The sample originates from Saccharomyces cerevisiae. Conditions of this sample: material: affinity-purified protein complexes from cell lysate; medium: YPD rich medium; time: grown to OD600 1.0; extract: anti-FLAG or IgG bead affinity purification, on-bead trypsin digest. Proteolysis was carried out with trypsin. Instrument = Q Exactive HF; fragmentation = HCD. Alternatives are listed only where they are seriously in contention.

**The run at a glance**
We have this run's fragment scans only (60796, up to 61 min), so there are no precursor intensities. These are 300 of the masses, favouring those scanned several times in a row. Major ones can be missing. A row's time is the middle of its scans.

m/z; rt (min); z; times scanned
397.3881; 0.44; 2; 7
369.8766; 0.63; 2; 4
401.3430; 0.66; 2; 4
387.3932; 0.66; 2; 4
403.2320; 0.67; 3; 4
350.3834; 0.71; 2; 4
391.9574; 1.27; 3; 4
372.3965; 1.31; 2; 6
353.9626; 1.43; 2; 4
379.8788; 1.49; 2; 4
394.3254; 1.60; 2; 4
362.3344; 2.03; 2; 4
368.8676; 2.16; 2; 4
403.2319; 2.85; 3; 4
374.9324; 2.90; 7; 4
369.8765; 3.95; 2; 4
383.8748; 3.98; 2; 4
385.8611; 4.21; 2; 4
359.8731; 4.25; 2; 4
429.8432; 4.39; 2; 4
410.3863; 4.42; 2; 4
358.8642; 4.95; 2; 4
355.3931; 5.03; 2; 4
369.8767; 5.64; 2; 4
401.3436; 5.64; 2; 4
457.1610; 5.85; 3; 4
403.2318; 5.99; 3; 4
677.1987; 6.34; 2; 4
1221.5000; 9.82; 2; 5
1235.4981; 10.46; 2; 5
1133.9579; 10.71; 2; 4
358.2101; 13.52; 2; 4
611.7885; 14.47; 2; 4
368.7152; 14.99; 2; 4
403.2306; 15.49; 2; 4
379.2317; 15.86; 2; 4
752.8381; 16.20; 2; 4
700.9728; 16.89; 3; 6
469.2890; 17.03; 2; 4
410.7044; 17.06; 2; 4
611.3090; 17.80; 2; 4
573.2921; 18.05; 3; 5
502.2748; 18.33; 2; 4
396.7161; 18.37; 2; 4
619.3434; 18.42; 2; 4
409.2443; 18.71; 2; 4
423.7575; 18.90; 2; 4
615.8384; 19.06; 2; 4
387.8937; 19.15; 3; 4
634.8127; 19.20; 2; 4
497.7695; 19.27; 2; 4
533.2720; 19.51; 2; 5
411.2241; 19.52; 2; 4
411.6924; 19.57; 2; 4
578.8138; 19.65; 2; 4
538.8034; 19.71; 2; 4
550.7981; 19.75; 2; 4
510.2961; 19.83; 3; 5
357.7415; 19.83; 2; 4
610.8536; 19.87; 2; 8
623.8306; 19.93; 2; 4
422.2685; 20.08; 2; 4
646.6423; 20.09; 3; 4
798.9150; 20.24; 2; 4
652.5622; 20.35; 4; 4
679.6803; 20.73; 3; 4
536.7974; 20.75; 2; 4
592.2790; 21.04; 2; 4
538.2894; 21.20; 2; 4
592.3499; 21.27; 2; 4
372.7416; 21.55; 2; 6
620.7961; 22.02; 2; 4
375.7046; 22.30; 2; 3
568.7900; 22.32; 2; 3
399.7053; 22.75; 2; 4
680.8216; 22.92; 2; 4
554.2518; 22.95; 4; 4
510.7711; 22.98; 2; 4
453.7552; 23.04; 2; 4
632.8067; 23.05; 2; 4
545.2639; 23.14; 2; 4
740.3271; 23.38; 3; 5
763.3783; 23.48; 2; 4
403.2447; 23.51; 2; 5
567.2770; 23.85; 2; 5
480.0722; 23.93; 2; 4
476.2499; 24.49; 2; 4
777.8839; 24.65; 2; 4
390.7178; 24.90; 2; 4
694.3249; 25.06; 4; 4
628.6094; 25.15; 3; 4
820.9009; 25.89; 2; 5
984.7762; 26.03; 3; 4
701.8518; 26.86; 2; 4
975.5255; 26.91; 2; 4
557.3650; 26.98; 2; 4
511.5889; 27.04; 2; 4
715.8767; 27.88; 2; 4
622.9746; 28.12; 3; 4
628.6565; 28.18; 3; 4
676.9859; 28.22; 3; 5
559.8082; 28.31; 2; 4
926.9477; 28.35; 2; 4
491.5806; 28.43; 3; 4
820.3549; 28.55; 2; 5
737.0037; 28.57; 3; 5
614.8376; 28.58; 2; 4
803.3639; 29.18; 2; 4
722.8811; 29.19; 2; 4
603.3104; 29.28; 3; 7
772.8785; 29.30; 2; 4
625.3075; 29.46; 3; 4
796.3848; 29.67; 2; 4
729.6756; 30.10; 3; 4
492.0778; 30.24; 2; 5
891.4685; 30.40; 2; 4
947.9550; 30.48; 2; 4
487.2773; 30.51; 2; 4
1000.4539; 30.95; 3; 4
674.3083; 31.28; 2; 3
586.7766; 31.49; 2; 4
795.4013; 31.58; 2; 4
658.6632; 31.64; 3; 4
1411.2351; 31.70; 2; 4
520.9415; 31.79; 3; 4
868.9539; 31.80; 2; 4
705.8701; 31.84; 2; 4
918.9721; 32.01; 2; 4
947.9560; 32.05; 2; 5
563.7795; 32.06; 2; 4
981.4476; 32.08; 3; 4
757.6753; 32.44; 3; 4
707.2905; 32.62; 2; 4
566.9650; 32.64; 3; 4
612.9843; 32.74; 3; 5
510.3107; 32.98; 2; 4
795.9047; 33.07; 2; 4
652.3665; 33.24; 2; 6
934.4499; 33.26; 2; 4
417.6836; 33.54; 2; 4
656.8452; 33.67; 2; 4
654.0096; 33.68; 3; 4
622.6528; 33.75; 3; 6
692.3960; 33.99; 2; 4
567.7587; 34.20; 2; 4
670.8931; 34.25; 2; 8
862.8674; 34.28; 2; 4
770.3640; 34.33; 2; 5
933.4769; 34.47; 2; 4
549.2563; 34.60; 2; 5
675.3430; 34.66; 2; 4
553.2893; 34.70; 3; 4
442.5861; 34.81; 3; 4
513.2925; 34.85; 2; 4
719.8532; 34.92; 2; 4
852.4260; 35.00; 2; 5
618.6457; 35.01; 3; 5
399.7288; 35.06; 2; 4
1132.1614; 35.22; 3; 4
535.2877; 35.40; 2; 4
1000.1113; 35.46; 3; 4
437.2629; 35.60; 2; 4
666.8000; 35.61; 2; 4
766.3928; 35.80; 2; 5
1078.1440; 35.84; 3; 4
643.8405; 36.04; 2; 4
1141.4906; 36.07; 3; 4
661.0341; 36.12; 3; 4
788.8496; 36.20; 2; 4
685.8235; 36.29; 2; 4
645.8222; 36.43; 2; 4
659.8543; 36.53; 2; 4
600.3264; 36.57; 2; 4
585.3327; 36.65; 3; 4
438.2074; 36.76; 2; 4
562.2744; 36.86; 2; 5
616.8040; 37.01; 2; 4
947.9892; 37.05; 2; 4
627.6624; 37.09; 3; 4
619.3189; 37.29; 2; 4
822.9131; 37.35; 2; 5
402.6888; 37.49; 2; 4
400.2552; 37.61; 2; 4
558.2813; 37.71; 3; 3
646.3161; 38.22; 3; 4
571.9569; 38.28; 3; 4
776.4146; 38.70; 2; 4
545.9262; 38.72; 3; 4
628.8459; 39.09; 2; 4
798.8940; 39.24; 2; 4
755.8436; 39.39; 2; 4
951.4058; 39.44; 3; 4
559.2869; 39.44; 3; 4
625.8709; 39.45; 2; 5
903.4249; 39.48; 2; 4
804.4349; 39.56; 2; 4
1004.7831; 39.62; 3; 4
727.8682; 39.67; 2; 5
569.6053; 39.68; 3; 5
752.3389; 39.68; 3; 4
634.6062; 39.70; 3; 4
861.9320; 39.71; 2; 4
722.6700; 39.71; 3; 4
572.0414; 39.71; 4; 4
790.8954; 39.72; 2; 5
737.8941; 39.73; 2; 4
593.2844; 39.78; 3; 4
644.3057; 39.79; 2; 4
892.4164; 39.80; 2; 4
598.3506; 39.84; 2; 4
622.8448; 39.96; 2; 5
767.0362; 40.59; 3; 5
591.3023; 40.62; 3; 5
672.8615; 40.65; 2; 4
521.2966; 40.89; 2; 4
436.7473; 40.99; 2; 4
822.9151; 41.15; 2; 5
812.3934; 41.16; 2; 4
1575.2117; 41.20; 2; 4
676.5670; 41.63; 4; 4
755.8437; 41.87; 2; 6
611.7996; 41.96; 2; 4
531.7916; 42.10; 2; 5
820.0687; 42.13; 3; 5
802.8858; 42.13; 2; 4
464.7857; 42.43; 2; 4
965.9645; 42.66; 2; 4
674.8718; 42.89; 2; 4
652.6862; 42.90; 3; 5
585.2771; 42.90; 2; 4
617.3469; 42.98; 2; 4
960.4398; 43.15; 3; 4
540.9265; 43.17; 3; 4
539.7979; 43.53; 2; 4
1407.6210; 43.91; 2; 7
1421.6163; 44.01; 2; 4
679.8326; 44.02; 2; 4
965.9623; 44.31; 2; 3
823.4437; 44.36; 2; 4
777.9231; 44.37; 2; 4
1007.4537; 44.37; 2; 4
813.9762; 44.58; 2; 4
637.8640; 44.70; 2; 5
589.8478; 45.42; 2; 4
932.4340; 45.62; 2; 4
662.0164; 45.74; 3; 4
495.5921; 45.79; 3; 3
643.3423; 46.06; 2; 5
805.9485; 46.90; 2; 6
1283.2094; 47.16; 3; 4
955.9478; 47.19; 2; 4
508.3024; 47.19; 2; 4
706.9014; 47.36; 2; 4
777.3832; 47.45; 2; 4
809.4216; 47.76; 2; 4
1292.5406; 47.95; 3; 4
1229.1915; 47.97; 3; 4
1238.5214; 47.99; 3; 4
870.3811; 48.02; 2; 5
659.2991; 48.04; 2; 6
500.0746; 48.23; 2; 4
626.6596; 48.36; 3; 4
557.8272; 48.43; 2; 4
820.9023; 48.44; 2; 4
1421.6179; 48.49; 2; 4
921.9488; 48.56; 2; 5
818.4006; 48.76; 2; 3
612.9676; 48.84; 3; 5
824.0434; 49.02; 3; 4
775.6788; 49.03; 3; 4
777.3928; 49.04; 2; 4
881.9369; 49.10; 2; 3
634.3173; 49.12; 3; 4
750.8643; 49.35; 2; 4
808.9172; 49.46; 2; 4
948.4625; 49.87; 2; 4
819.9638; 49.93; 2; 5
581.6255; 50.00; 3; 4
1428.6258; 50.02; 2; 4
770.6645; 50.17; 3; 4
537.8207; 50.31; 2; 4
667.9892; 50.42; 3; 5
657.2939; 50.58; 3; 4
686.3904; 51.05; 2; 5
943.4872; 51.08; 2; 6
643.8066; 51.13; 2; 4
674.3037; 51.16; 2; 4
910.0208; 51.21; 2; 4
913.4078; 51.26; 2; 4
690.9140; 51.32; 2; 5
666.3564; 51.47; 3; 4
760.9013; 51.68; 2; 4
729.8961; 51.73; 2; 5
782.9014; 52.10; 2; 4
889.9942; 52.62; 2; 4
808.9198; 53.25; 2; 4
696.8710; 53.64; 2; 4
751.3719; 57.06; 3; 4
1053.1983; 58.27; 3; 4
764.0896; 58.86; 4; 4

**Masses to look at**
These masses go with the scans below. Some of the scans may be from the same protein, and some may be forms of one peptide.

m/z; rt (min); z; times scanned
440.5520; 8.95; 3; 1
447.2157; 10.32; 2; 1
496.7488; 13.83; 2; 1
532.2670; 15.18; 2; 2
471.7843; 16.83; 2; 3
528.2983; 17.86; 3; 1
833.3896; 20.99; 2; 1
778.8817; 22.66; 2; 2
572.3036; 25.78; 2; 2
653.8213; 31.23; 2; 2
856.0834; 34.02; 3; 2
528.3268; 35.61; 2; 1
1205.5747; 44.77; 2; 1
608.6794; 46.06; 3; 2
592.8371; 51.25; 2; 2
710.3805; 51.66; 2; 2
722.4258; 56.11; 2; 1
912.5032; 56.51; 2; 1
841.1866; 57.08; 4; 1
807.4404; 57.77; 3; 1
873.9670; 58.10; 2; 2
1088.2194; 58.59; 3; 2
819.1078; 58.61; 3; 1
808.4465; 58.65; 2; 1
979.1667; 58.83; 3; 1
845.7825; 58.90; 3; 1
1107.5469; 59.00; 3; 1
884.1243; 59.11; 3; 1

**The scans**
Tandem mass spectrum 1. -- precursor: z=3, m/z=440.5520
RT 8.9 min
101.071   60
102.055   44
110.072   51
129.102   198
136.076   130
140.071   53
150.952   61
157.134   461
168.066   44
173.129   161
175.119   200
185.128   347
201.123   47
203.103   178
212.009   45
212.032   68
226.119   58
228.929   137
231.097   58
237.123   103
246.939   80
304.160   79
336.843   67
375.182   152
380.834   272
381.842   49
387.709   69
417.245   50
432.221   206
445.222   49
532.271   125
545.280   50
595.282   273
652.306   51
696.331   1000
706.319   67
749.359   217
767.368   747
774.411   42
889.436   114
Match: TETVDNKDIER - near certain, 99%
Peak identities: 102.055 -> immonium E, 175.119 -> y1, 203.103 -> a2, 231.097 -> b2, 304.160 -> y2, 387.709 -> y6^2, 417.245 -> y3, 445.222 -> y7^2, 532.271 -> y4, 545.280 -> y9^2, 774.411 -> y6, 889.436 -> y7

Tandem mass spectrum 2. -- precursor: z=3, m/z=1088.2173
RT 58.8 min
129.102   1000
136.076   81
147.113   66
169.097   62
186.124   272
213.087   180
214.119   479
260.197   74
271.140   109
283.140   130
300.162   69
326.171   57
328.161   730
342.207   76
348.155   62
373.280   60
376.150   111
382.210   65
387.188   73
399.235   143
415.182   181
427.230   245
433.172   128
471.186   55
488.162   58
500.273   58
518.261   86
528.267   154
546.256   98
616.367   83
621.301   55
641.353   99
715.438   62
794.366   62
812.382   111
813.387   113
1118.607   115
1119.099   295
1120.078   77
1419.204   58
Match: (cam)-VGNVGEDDAIPEVSHAGDVSTTLQVVNELLK - toss-up, 40%
Peak identities: 129.102 -> a1, 147.113 -> y1, 186.124 -> a2, 214.119 -> b2, 260.197 -> y2, 271.140 -> int GNV, 326.171 -> int PEV, 328.161 -> b3, 373.280 -> y3, 399.235 -> a4, 415.182 -> int DDAI, 427.230 -> b4, 616.367 -> y5, 621.301 -> int PEVSHA, 715.438 -> y6

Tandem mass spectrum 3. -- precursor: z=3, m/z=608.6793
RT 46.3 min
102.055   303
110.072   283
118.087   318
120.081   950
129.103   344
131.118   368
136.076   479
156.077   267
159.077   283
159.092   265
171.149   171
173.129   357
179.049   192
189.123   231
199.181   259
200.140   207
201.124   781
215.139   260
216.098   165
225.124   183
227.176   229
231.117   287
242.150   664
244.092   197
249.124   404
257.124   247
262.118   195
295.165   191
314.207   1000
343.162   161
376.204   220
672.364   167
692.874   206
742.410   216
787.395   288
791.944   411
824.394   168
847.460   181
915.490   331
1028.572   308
Match: LQVVNELLKDETVAPR - very likely, 90%
Peak identities: 102.055 -> immonium E, 225.124 -> b2-17, 242.150 -> b2, 343.162 -> int VNE, 672.364 -> y6, 692.874 -> y12^2, 742.410 -> y13^2, 787.395 -> y7, 791.944 -> y14^2, 847.460 -> y15-17^2, 915.490 -> y8, 1028.572 -> y9

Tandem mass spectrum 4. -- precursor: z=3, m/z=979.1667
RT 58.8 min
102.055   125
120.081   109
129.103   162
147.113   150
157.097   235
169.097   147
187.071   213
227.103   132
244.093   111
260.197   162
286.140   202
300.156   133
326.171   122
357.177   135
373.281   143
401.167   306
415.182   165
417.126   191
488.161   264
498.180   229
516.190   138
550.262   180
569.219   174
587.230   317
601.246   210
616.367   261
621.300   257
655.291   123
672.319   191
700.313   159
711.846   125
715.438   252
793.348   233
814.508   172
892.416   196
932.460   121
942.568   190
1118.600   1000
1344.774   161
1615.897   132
Match: VGEDDAIPEVSHAGDVSTTLQVVNELLK - near certain, 99%
Peak identities: 102.055 -> immonium E, 129.103 -> a2, 147.113 -> y1, 157.097 -> b2, 187.071 -> int GE, 227.103 -> int PE, 244.093 -> int NE, 260.197 -> y2, 286.140 -> b3, 300.156 -> int DAI, 326.171 -> int PEV, 357.177 -> int NEL, 373.281 -> y3, 401.167 -> b4, 415.182 -> int DDAI, 417.126 -> int GEDD, 498.180 -> b5-18, 516.190 -> b5, 550.262 -> int PEVSH, 569.219 -> b6-18, 587.230 -> b6, 616.367 -> y5, 621.300 -> int PEVSHA, 672.319 -> a7, 700.313 -> b7, 715.438 -> y6, 814.508 -> y7, 942.568 -> y8, 1118.600 -> y21^2, 1344.774 -> y12, 1615.897 -> y15

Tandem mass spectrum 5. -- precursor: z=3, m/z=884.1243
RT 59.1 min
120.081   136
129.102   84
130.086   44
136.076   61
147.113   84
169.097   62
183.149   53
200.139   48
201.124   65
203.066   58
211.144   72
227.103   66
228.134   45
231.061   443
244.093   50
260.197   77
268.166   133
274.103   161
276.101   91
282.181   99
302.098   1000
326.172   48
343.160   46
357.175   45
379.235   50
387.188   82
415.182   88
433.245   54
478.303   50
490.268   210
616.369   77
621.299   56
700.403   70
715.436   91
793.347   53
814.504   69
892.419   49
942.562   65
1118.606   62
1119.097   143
Relative to scan 4, the neutral mass is about 285.13 Da lighter. Shared peaks include scan 4's y1, y2, y5, y6, y7 and y8. Moved by the same mass: that scan's b5 to 231.061 (b2 here), b6 to 302.098 (b3 here), b7 to 415.182 (b4 here).
Match: DDAIPEVSHAGDVSTTLQVVNELLK - very likely, 90%
Peak identities: 129.102 -> y1-18, 130.086 -> y1-17, 147.113 -> y1, 183.149 -> int IP-28, 200.139 -> int QV-28, 203.066 -> a2, 211.144 -> int IP, 227.103 -> int PE, 228.134 -> int QV, 231.061 -> b2, 244.093 -> int NE, 260.197 -> y2, 274.103 -> a3, 282.181 -> int AIP, 302.098 -> b3, 326.172 -> int PEV, 343.160 -> int VNE, 357.175 -> int NEL, 387.188 -> a4, 415.182 -> b4, 616.369 -> y5, 621.299 -> int PEVSHA, 715.436 -> y6, 814.504 -> y7, 942.562 -> y8

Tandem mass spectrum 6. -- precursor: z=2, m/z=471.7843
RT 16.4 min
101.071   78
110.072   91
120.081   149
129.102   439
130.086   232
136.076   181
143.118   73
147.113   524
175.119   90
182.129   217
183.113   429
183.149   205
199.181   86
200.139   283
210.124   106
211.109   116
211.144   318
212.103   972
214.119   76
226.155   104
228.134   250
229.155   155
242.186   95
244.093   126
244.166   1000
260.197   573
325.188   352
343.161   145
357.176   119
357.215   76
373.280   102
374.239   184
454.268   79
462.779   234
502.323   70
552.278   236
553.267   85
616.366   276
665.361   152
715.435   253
Relative to scan 5, the neutral mass is about 1707.80 Da lighter. The peaks in common include scan 5's y1, y2, y5 and y6.
Match: QVVNELLK - near certain, 99%
Peak identities: 101.071 -> a1, 129.102 -> y1-18, 130.086 -> y1-17, 147.113 -> y1, 200.139 -> a2, 210.124 -> b2-18, 211.109 -> b2-17, 228.134 -> b2, 242.186 -> y2-18, 260.197 -> y2, 343.161 -> int VNE, 357.176 -> int NEL, 373.280 -> y3, 462.779 -> precursor-18^2, 502.323 -> y4, 552.278 -> b5-18, 553.267 -> b5-17, 616.366 -> y5, 665.361 -> b6-18, 715.435 -> y6

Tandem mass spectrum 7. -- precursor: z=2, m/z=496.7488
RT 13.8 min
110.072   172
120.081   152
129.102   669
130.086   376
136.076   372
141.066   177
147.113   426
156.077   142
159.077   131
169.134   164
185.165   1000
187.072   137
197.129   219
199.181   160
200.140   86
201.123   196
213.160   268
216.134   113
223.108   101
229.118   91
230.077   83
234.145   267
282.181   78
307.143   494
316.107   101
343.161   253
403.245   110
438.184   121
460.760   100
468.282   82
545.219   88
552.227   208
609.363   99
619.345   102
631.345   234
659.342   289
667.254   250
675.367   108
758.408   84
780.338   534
Match: VIIDNMC(cam)K - near certain, 99%
Peak identities: 129.102 -> y1-18, 130.086 -> y1-17, 147.113 -> y1, 185.165 -> a2, 201.123 -> int ID-28, 213.160 -> b2, 229.118 -> int ID, 230.077 -> int DN, 307.143 -> y2, 343.161 -> int IDN, 438.184 -> y3, 552.227 -> y4, 667.254 -> y5, 780.338 -> y6

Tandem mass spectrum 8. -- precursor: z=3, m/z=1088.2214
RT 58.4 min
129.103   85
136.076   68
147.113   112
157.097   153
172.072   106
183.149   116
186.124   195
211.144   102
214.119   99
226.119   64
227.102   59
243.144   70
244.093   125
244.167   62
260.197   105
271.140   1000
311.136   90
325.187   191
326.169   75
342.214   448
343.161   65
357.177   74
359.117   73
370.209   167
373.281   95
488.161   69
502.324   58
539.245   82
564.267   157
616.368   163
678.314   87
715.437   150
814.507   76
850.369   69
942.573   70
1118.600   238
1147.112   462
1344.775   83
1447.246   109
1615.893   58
Match: VGNVGEDDAIPE(cam)VSHAGDVSTTLQVVNELLK - long shot, 15%; VGNVGEDDAIPEVSH(cam)AGDVSTTLQVVNELLK - long shot, 15%
Localization is not certain.
Peak identities, taking the likeliest candidate: 129.103 -> a2, 147.113 -> y1, 157.097 -> b2, 172.072 -> int GN, 183.149 -> int IP-28, 186.124 -> int NV-28, 211.144 -> int IP, 214.119 -> int NV, 243.144 -> a3, 244.093 -> int NE, 260.197 -> y2, 271.140 -> b3, 342.214 -> a4, 343.161 -> int VNE, 357.177 -> int NEL, 370.209 -> b4, 373.281 -> y3, 502.324 -> y4, 539.245 -> b6-17, 616.368 -> y5, 715.437 -> y6, 814.507 -> y7, 1147.112 -> y21^2, 1344.775 -> y12, 1615.893 -> y15

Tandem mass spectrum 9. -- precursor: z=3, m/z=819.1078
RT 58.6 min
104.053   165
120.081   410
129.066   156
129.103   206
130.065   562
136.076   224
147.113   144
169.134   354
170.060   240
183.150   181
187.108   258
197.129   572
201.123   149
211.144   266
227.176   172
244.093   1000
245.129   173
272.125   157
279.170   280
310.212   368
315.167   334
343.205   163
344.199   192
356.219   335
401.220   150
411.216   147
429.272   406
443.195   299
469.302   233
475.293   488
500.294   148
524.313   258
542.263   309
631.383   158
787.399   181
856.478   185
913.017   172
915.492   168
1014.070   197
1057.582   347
Match: AGDVSTTLQVVNELLKDETVAPR - toss-up, 60%
Peak identities: 129.066 -> b2, 244.093 -> b3, 343.205 -> y3, 787.399 -> y7, 915.492 -> y8

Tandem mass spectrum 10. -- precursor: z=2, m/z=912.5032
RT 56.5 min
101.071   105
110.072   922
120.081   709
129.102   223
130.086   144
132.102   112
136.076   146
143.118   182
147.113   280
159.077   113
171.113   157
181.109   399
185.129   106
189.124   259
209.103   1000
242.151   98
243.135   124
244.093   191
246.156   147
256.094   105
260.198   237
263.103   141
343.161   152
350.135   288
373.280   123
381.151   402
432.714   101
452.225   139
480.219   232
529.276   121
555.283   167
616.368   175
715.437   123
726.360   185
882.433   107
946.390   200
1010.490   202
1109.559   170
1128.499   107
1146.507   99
Compared with scan 5, the neutral mass is about 826.36 Da lighter. Shared peaks include scan 5's y1, y2, y5 and y6.
Match: HAGDVSTTLQVVNELLK - very likely, 90%
Peak identities: 101.071 -> immonium Q, 110.072 -> immonium H, 129.102 -> y1-18, 130.086 -> y1-17, 147.113 -> y1, 181.109 -> a2, 209.103 -> b2, 242.151 -> int LQ, 243.135 -> int EL, 244.093 -> int NE, 260.198 -> y2, 343.161 -> int VNE, 373.280 -> y3, 381.151 -> b4, 432.714 -> b9-18^2, 452.225 -> a5, 480.219 -> b5, 555.283 -> b11^2, 616.368 -> y5, 715.437 -> y6, 726.360 -> b14^2, 882.433 -> b9, 1010.490 -> b10, 1109.559 -> b11

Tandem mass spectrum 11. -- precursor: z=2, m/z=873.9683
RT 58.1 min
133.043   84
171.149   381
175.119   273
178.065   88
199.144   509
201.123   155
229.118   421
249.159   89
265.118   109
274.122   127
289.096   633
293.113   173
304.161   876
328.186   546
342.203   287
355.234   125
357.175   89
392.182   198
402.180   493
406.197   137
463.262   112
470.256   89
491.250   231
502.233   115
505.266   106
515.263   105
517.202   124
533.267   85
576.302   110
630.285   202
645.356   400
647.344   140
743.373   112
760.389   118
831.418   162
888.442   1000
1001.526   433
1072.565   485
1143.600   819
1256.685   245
Match: VVEYIAAIGADLIDER - near certain, 99%
Peak identities: 171.149 -> a2, 175.119 -> y1, 199.144 -> b2, 201.123 -> int VE-28, 229.118 -> int VE, 265.118 -> int EY-28, 293.113 -> int EY, 304.161 -> y2, 328.186 -> b3, 342.203 -> int DLI, 357.175 -> int IGAD, 392.182 -> int VEY, 406.197 -> int EYI, 491.250 -> b4, 505.266 -> int VEYI, 645.356 -> y5, 760.389 -> y6, 831.418 -> y7, 888.442 -> y8, 1001.526 -> y9, 1072.565 -> y10, 1143.600 -> y11, 1256.685 -> y12

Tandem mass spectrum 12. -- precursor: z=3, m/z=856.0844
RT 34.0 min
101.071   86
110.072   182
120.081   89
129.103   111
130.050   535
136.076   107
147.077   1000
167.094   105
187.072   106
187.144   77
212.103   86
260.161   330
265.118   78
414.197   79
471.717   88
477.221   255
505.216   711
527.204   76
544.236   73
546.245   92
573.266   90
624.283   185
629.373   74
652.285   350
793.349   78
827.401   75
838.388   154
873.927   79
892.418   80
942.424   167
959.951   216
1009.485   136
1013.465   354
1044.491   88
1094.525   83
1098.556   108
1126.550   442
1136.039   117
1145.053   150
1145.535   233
Match: RVGNVGEDDAIPEVSHAGDVSTTLQ - very likely, 90%
Peak identities: 101.071 -> immonium Q, 110.072 -> immonium H, 120.081 -> b2-17^2, 130.050 -> y1-17, 147.077 -> y1, 187.072 -> int GE, 260.161 -> y2, 471.717 -> b9^2, 827.401 -> b8, 873.927 -> b17^2, 942.424 -> b9, 959.951 -> b19^2, 1009.485 -> b20^2, 1013.465 -> b10, 1044.491 -> b21-17^2, 1094.525 -> b22-18^2, 1098.556 -> a11, 1126.550 -> b11, 1145.535 -> b23-17^2

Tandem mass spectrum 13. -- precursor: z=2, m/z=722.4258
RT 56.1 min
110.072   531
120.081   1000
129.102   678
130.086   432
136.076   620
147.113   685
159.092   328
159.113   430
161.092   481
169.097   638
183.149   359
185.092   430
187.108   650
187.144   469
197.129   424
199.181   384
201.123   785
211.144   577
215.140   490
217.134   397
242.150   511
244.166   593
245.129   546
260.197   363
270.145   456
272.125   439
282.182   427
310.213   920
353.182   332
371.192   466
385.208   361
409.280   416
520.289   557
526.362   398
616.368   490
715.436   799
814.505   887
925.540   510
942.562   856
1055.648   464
Compared with scan 10, the neutral mass is about 380.15 Da lighter. Shared peaks include scan 10's y1, y2, y5 and y6.
Match: VSTTLQVVNELLK - near certain, 99%
Peak identities: 129.102 -> y1-18, 130.086 -> y1-17, 147.113 -> y1, 159.113 -> a2, 169.097 -> b2-18, 187.108 -> b2, 260.197 -> y2, 270.145 -> b3-18, 371.192 -> b4-18, 616.368 -> y5, 715.436 -> y6, 814.505 -> y7, 925.540 -> y8-17, 942.562 -> y8, 1055.648 -> y9

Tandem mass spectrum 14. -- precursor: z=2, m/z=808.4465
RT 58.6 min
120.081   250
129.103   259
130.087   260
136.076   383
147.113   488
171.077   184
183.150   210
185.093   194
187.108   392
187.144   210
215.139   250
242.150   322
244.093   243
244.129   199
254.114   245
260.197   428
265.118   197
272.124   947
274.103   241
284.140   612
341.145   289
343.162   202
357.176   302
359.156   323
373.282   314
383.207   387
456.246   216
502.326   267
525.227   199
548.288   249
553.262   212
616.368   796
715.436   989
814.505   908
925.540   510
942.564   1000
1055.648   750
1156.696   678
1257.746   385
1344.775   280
Compared with scan 13, this peptide measures about 172.04 Da heavier. Shared peaks include scan 13's y1, y2, y5, y6, y7, y8 and y9. Moved by the same mass: that scan's b2 to 359.156 (b4 here).
Match: GDVSTTLQVVNELLK - near certain, 99%
Peak identities: 129.103 -> y1-18, 130.087 -> y1-17, 147.113 -> y1, 187.108 -> int VS, 187.144 -> int TL-28, 215.139 -> int TL, 242.150 -> int LQ, 244.093 -> int NE, 244.129 -> a3, 254.114 -> b3-18, 260.197 -> y2, 272.124 -> b3, 341.145 -> b4-18, 343.162 -> int VNE, 357.176 -> int NEL, 359.156 -> b4, 373.282 -> y3, 456.246 -> int VNEL, 502.326 -> y4, 616.368 -> y5, 715.436 -> y6, 814.505 -> y7, 925.540 -> y8-17, 942.564 -> y8, 1055.648 -> y9, 1156.696 -> y10, 1257.746 -> y11, 1344.775 -> y12

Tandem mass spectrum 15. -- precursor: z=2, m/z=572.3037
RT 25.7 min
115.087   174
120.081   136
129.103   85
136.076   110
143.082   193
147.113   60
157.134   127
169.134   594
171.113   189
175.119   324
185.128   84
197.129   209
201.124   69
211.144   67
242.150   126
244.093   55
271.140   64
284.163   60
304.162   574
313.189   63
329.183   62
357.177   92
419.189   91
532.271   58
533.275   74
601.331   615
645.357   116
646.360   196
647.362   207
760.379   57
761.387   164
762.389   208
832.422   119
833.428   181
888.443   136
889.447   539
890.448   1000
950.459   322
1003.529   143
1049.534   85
Against scan 11, this peptide measures about 603.33 Da lighter. The peaks in common include scan 11's y1, y2, y5, y6 and y8.
Match: AAIGADLIDER - near certain, 99%
Peak identities: 115.087 -> a2, 143.082 -> b2, 175.119 -> y1, 242.150 -> int AIG, 244.093 -> int GAD, 304.162 -> y2, 313.189 -> b4, 357.177 -> int IGAD, 419.189 -> y3, 532.271 -> y4, 645.357 -> y5, 760.379 -> y6, 888.443 -> y8

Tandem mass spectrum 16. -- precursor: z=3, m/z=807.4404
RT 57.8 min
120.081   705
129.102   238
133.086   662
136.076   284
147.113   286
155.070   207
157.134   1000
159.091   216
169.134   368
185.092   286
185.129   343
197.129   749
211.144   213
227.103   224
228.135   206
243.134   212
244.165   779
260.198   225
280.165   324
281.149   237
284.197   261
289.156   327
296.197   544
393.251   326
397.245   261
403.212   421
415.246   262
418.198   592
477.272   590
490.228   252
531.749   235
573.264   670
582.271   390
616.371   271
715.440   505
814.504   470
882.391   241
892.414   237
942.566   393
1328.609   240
Relative to scan 5, this peptide measures about 230.05 Da lighter. Shared peaks include that scan's y1, y2, y5, y6, y7 and y8. Moved by the same mass: scan 5's b4 to 185.129 (b2 here).
Match: AIPEVSHAGDVSTTLQVVNELLK - very likely, 90%
Peak identities: 129.102 -> y1-18, 147.113 -> y1, 157.134 -> a2, 185.129 -> b2, 260.198 -> y2, 403.212 -> b8^2, 616.371 -> y5, 715.440 -> y6, 814.504 -> y7, 942.566 -> y8

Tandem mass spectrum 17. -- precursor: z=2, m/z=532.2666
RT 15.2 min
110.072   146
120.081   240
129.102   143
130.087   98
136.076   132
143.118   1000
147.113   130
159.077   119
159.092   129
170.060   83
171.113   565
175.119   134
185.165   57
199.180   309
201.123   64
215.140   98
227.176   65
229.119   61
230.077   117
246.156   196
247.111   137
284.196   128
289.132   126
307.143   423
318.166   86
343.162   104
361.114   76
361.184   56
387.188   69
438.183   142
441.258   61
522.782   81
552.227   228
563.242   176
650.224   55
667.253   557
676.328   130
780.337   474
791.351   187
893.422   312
Relative to scan 7, the neutral mass is about 71.04 Da heavier. The peaks in common include that scan's y1, y2, y3, y4, y5 and y6. Moved by the same mass: that scan's b2 to 284.196 (b3 here).
Match: AVIIDNMC(cam)K - near certain, 99%
Peak identities: 129.102 -> y1-18, 130.087 -> y1-17, 143.118 -> a2, 147.113 -> y1, 171.113 -> b2, 199.180 -> int II-28, 201.123 -> int ID-28, 227.176 -> int II, 229.119 -> int ID, 230.077 -> int DN, 284.196 -> b3, 289.132 -> y2-18, 307.143 -> y2, 343.162 -> int IDN, 361.114 -> int DNM, 438.183 -> y3, 552.227 -> y4, 650.224 -> y5-17, 667.253 -> y5, 780.337 -> y6, 893.422 -> y7

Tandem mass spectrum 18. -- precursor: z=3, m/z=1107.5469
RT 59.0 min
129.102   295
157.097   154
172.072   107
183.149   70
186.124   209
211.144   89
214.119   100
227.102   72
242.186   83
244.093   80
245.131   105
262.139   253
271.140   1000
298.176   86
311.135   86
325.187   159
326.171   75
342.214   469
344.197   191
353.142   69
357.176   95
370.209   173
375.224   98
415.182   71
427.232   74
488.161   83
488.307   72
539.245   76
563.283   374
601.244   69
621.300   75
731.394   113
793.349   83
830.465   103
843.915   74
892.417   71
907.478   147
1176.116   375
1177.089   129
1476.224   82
Match: VGNVGEDDAIPEVSHAGDVSTTLQVVNELLKD - very likely, 90%
Peak identities: 129.102 -> a2, 157.097 -> b2, 172.072 -> int GN, 183.149 -> int IP-28, 186.124 -> int NV-28, 211.144 -> int IP, 214.119 -> int NV, 227.102 -> int PE, 242.186 -> int LK, 244.093 -> int NE, 262.139 -> y2, 271.140 -> b3, 326.171 -> int PEV, 342.214 -> a4, 357.176 -> int NEL, 370.209 -> b4, 375.224 -> y3, 415.182 -> int DDAI, 427.232 -> b5, 488.307 -> y4, 539.245 -> b6-17, 621.300 -> int PEVSHA, 731.394 -> y6, 830.465 -> y7, 1176.116 -> y22^2, 1476.224 -> y28^2

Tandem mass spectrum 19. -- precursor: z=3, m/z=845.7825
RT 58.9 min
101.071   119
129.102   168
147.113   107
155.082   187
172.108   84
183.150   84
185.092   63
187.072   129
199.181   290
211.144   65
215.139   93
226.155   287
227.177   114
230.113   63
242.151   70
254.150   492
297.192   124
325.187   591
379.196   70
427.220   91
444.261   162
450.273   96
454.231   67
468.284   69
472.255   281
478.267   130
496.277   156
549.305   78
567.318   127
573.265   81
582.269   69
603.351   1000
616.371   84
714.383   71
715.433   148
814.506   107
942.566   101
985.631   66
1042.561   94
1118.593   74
Compared with scan 5, this peptide measures about 115.03 Da lighter. Recurring here: that scan's y1, y5, y6, y7 and y8. Shifted by that mass: scan 5's b3 to 187.072 (b2 here).
Match: DAIPEVSHAGDVSTTLQVVNELLK - very likely, 90%
Peak identities: 101.071 -> immonium Q, 129.102 -> y1-18, 147.113 -> y1, 187.072 -> b2, 379.196 -> b4-18, 616.371 -> y5, 715.433 -> y6, 814.506 -> y7, 942.566 -> y8, 1118.593 -> y21^2

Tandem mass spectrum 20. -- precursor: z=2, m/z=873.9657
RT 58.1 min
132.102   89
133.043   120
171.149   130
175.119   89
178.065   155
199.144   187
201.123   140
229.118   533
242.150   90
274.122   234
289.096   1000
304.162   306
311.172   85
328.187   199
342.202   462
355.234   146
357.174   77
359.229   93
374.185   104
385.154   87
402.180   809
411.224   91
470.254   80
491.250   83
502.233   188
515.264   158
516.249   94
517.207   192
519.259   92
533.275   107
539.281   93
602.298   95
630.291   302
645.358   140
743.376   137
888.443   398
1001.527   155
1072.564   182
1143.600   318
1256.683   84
Same precursor as scan 11 and at about the same time. Recurring here: scan 11's y1, y2, y5, y8, y9, y10, y11 and y12.
Match: VVEYIAAIGADLIDER - near certain, 99%
Peak identities: 171.149 -> a2, 175.119 -> y1, 199.144 -> b2, 242.150 -> int AIG, 304.162 -> y2, 328.187 -> b3, 342.202 -> int DLI, 357.174 -> int IGAD, 491.250 -> b4, 645.358 -> y5, 888.443 -> y8, 1001.527 -> y9, 1072.564 -> y10, 1143.600 -> y11, 1256.683 -> y12

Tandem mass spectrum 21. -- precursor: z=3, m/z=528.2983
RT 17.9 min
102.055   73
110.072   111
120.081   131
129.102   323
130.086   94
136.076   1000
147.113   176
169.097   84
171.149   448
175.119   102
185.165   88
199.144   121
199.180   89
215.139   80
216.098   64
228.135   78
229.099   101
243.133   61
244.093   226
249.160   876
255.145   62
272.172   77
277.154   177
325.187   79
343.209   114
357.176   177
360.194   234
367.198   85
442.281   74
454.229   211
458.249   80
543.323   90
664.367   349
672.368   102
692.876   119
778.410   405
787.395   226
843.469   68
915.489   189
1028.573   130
Relative to scan 3, this peptide measures about 241.14 Da lighter. The peaks in common include scan 3's y6, y7, y8, y9 and y12^2.
Match: VVNELLKDETVAPR - near certain, 99%
Peak identities: 102.055 -> immonium E, 171.149 -> a2, 175.119 -> y1, 199.144 -> b2, 255.145 -> y2-17, 272.172 -> y2, 343.209 -> y3, 357.176 -> int NEL, 442.281 -> y4, 458.249 -> y8^2, 543.323 -> y5, 672.368 -> y6, 692.876 -> y12^2, 787.395 -> y7, 915.489 -> y8, 1028.573 -> y9

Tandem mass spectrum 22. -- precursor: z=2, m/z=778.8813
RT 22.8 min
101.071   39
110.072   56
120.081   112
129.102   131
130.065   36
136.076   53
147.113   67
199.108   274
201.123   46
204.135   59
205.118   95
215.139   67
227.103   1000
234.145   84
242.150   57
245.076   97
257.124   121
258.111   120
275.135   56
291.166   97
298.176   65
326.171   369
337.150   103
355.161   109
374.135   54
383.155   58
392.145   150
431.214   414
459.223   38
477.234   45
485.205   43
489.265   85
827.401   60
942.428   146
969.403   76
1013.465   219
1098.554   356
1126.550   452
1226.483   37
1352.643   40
Against scan 12, the neutral mass is about 1009.48 Da lighter. The peaks in common include scan 12's b8, b9, b10 and b11.
Match: RVGNVGEDDAIPEVS - very likely, 90%
Peak identities: 205.118 -> y2, 326.171 -> int PEV, 431.214 -> y4, 827.401 -> b8, 942.428 -> b9, 1013.465 -> b10, 1098.554 -> a11, 1126.550 -> b11, 1352.643 -> b13

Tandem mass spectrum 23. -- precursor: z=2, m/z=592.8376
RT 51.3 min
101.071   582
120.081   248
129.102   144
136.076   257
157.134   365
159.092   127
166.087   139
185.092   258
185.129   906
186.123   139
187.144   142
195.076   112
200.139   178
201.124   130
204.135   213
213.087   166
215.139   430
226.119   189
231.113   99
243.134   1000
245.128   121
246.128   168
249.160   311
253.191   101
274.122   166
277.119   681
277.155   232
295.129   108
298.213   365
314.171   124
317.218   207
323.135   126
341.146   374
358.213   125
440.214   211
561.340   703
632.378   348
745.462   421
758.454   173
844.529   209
Match: DPQVIAPFLGK - near certain, 99%
Peak identities: 101.071 -> immonium Q, 120.081 -> immonium F, 129.102 -> y1-18, 185.092 -> a2, 186.123 -> y2-18, 195.076 -> b2-18, 204.135 -> y2, 213.087 -> b2, 317.218 -> y3, 323.135 -> b3-18, 341.146 -> b3, 358.213 -> int PFL, 440.214 -> b4, 561.340 -> y5, 632.378 -> y6, 745.462 -> y7, 844.529 -> y8

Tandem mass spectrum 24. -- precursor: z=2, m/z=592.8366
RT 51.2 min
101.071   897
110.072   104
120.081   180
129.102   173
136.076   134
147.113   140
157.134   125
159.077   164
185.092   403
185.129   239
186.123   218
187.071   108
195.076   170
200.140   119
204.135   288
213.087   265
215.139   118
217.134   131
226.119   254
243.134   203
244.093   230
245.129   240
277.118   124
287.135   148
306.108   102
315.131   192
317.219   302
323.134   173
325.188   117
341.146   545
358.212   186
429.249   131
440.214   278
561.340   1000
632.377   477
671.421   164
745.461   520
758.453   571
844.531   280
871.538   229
The same precursor as scan 23 and at about the same time. Shared peaks include scan 23's b3, b4, y2, y3, y5, y6, y7 and y8.
Match: DPQVIAPFLGK - near certain, 99%
Peak identities: 101.071 -> immonium Q, 120.081 -> immonium F, 129.102 -> y1-18, 147.113 -> y1, 157.134 -> int IA-28, 185.092 -> a2, 185.129 -> int IA, 186.123 -> y2-18, 195.076 -> b2-18, 204.135 -> y2, 213.087 -> b2, 217.134 -> int PF-28, 226.119 -> int PQ, 245.129 -> int PF, 317.219 -> y3, 323.134 -> b3-18, 325.188 -> int PQV, 341.146 -> b3, 358.212 -> int PFL, 429.249 -> int IAPF, 440.214 -> b4, 561.340 -> y5, 632.377 -> y6, 745.461 -> y7, 844.531 -> y8

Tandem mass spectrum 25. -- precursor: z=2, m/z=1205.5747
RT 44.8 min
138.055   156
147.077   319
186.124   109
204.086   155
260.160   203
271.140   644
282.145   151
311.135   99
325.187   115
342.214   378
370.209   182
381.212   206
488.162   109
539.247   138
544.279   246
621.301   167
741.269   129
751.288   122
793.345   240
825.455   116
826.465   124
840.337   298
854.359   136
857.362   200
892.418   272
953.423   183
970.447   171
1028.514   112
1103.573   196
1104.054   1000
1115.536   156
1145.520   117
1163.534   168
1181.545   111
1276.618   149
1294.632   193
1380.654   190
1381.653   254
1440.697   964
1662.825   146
Against scan 12, this peptide measures about 156.10 Da lighter. The peaks in common include scan 12's y1 and y2. Shifted by that mass: that scan's b10 to 857.362 (b9 here), b11 to 970.447 (b10 here).
Match: VGNVGEDDAIPEVSHAGDVSTTLQ - very likely, 90%
Peak identities: 147.077 -> y1, 260.160 -> y2, 271.140 -> b3, 342.214 -> a4, 370.209 -> b4, 539.247 -> b6-17, 621.301 -> int PEVSHA, 840.337 -> b9-17, 857.362 -> b9, 953.423 -> b10-17, 970.447 -> b10, 1115.536 -> y11, 1440.697 -> y14

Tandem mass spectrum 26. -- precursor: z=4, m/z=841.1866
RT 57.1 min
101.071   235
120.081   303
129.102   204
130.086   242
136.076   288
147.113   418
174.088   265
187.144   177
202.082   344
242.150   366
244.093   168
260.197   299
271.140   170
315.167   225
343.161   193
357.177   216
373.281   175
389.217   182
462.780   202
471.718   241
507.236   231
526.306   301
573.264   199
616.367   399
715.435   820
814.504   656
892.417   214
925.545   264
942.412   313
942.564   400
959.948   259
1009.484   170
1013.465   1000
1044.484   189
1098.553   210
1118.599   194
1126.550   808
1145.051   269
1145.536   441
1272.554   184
Compared with scan 4, the neutral mass is about 426.24 Da heavier. Recurring here: scan 4's y1, y2, y3, y5, y6, y7, y8 and y21^2. Moved by the same mass: scan 4's b6 to 1013.465 (b10 here), b7 to 1126.550 (b11 here).
Match: RVGNVGEDDAIPEVSHAGDVSTTLQVVNELLK - very likely, 90%
Peak identities: 101.071 -> immonium Q, 120.081 -> b2-17^2, 129.102 -> y1-18, 130.086 -> y1-17, 147.113 -> y1, 187.144 -> y3^2, 242.150 -> int LQ, 244.093 -> int NE, 260.197 -> y2, 271.140 -> int VGN, 343.161 -> int VNE, 357.177 -> int NEL, 373.281 -> y3, 462.780 -> y8-18^2, 471.718 -> b9^2, 507.236 -> b10^2, 526.306 -> b5, 616.367 -> y5, 715.435 -> y6, 814.504 -> y7, 942.564 -> y8, 959.948 -> b19^2, 1009.484 -> b20^2, 1013.465 -> b10, 1044.484 -> b21-17^2, 1098.553 -> a11, 1118.599 -> y21^2, 1126.550 -> b11, 1145.051 -> b23-18^2, 1145.536 -> b23-17^2

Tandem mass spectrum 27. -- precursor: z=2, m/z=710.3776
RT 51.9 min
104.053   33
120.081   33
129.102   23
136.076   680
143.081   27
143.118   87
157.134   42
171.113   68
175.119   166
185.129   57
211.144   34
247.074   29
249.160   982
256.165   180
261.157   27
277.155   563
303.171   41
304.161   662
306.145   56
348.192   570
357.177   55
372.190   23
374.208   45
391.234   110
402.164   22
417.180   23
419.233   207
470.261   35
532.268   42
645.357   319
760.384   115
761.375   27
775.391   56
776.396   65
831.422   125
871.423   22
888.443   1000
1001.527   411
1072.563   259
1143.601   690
Relative to scan 15, this peptide measures about 276.15 Da heavier. Shared peaks include scan 15's y1, y2, y4, y5, y6 and y8. Moved by the same mass: scan 15's b2 to 419.233 (b4 here).
Match: YIAAIGADLIDER - near certain, 99%
Peak identities: 136.076 -> immonium Y, 143.081 -> int AA, 143.118 -> int IG-28, 157.134 -> int IA-28, 171.113 -> int IG, 175.119 -> y1, 185.129 -> int IA, 249.160 -> a2, 256.165 -> int IAA, 277.155 -> b2, 304.161 -> y2, 348.192 -> b3, 357.177 -> int IGAD, 391.234 -> a4, 402.164 -> y3-17, 419.233 -> b4, 532.268 -> y4, 645.357 -> y5, 760.384 -> y6, 775.391 -> b8, 831.422 -> y7, 871.423 -> y8-17, 888.443 -> y8, 1001.527 -> y9, 1072.563 -> y10, 1143.601 -> y11

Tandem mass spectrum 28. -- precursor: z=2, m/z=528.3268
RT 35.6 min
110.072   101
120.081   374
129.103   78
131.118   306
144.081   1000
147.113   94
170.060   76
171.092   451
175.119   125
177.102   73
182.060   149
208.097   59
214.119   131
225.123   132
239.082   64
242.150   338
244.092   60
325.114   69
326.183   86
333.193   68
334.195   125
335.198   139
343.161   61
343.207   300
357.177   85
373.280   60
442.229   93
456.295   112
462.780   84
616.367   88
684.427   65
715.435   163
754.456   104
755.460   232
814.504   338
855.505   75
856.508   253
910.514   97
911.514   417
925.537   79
Relative to scan 6, this peptide measures about 113.09 Da heavier. The peaks in common include that scan's y1, y3, y5 and y6.
Match: LQVVNELLK - near certain, 99%
Peak identities: 129.103 -> y1-18, 147.113 -> y1, 225.123 -> b2-17, 242.150 -> b2, 343.161 -> int VNE, 357.177 -> int NEL, 373.280 -> y3, 442.229 -> int VVNE, 462.780 -> y8-18^2, 616.367 -> y5, 715.435 -> y6, 814.504 -> y7, 925.537 -> y8-17

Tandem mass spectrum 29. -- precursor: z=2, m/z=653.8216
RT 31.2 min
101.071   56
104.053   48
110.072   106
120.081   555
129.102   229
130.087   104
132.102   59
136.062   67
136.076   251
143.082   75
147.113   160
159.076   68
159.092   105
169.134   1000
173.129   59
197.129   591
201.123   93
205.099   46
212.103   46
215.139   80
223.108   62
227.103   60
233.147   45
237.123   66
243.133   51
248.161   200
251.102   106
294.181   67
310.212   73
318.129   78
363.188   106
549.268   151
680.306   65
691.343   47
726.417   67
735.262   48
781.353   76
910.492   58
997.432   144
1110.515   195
Match: PVLSETMWDTK - near certain, 99%
Peak identities: 104.053 -> immonium M, 129.102 -> y1-18, 130.087 -> y1-17, 147.113 -> y1, 159.092 -> immonium W, 169.134 -> a2, 173.129 -> int LS-28, 197.129 -> b2, 201.123 -> int LS, 248.161 -> y2, 310.212 -> b3, 318.129 -> int MW, 363.188 -> y3, 549.268 -> y4, 680.306 -> y5, 781.353 -> y6, 997.432 -> y8, 1110.515 -> y9

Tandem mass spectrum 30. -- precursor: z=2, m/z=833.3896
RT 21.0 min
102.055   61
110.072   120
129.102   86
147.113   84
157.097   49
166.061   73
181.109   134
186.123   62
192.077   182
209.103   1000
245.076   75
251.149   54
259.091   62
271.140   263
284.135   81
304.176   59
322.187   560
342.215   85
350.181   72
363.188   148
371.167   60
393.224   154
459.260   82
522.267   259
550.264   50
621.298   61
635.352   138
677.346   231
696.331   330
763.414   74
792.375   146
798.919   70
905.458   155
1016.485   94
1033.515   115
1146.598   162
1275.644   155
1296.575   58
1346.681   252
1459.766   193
Against scan 25, this peptide measures about 744.37 Da lighter. Recurring here: that scan's b3. Moved by the same mass: scan 25's y11 to 371.167 (y4 here), y14 to 696.331 (y7 here).
Match: VGNVGEDDAIPEVSHAG - very likely, 90%
Peak identities: 102.055 -> immonium E, 110.072 -> immonium H, 129.102 -> a2, 157.097 -> b2, 271.140 -> b3, 284.135 -> y3, 371.167 -> y4, 696.331 -> y7, 1296.575 -> y13

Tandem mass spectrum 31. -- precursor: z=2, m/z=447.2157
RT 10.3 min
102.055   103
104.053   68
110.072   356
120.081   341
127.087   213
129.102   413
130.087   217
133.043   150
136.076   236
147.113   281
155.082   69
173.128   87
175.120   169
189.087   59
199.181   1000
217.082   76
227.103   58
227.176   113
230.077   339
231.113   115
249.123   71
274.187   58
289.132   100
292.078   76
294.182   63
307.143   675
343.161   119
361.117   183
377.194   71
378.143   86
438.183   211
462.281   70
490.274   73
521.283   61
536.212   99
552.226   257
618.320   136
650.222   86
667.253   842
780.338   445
Compared with scan 7, this peptide measures about 99.07 Da lighter. Shared peaks include scan 7's y1, y2, y3, y4, y5 and y6.
Match: IIDNMC(cam)K - near certain, 99%
Peak identities: 104.053 -> immonium M, 129.102 -> y1-18, 130.087 -> y1-17, 133.043 -> immonium C(cam), 147.113 -> y1, 199.181 -> a2, 227.176 -> b2, 230.077 -> int DN, 289.132 -> y2-18, 292.078 -> int MC(cam), 307.143 -> y2, 343.161 -> int IDN, 361.117 -> int DNM, 438.183 -> y3, 552.226 -> y4, 650.222 -> y5-17, 667.253 -> y5, 780.338 -> y6

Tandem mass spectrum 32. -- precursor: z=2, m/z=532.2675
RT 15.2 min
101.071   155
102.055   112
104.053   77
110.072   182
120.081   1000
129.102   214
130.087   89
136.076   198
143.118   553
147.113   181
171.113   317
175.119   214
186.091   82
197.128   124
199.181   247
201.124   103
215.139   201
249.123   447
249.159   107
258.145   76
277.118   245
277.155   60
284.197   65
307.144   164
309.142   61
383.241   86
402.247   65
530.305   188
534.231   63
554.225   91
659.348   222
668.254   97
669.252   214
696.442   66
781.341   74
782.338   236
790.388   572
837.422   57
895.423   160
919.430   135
Same precursor as scan 17 and at about the same time. Shared peaks include that scan's b2, b3, y1 and y2.
Match: AVIIDNMC(cam)K - toss-up, 50%
Peak identities: 104.053 -> immonium M, 129.102 -> y1-18, 130.087 -> y1-17, 143.118 -> a2, 147.113 -> y1, 171.113 -> b2, 284.197 -> b3, 307.144 -> y2

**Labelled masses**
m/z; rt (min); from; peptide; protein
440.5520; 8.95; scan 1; TETVDNKDIER; YEF3 (or a close relative)
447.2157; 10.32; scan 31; IIDNMC(cam)K; YEF3 (or a close relative)
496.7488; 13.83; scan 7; VIIDNMC(cam)K; YEF3 (or a close relative)
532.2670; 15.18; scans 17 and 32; AVIIDNMC(cam)K; YEF3 (or a close relative)
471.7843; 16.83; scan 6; QVVNELLK; YEF3
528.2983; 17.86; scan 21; VVNELLKDETVAPR; YEF3
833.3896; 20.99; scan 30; VGNVGEDDAIPEVSHAG; YEF3
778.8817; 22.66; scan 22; RVGNVGEDDAIPEVS; YEF3
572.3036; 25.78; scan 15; AAIGADLIDER; YEF3
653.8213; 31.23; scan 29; PVLSETMWDTK; YEF3
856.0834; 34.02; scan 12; RVGNVGEDDAIPEVSHAGDVSTTLQ; YEF3
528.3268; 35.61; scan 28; LQVVNELLK; YEF3
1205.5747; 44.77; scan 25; VGNVGEDDAIPEVSHAGDVSTTLQ; YEF3
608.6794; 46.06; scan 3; LQVVNELLKDETVAPR; YEF3
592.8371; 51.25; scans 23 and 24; DPQVIAPFLGK; YEF3
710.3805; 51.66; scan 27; YIAAIGADLIDER; YEF3
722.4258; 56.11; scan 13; VSTTLQVVNELLK; YEF3
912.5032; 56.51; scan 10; HAGDVSTTLQVVNELLK; YEF3
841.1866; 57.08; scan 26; RVGNVGEDDAIPEVSHAGDVSTTLQVVNELLK; YEF3
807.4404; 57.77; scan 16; AIPEVSHAGDVSTTLQVVNELLK; YEF3
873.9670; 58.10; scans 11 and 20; VVEYIAAIGADLIDER; YEF3
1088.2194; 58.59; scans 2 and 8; (cam)-VGNVGEDDAIPEVSHAGDVSTTLQVVNELLK (only a guess); YEF3, if the peptide is right
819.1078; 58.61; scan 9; AGDVSTTLQVVNELLKDETVAPR (uncertain); YEF3, if the peptide is right
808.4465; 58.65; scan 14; GDVSTTLQVVNELLK; YEF3
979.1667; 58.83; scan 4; VGEDDAIPEVSHAGDVSTTLQVVNELLK; YEF3
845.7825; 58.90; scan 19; DAIPEVSHAGDVSTTLQVVNELLK; YEF3
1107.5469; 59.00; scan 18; VGNVGEDDAIPEVSHAGDVSTTLQVVNELLKD; YEF3
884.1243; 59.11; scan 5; DDAIPEVSHAGDVSTTLQVVNELLK; YEF3

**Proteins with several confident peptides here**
- Scans 1, 3, 4, 5, 6, 7, 10, 11, 12, 13, 14, 15, 16, 17, 18, 19, 20, 21, 22, 23, 24, 25, 26, 27, 28, 29, 30 and 31: 26 peptides of Elongation factor 3A (YEF3, P16521). These scans cover residues 173-183, 198-208, 267-275, 279-289, 319-357 and 361-376 of its 1044 residues. 4 of the peptides could also come from a close relative. Scans 2, 8, 9 and 32 may belong here too.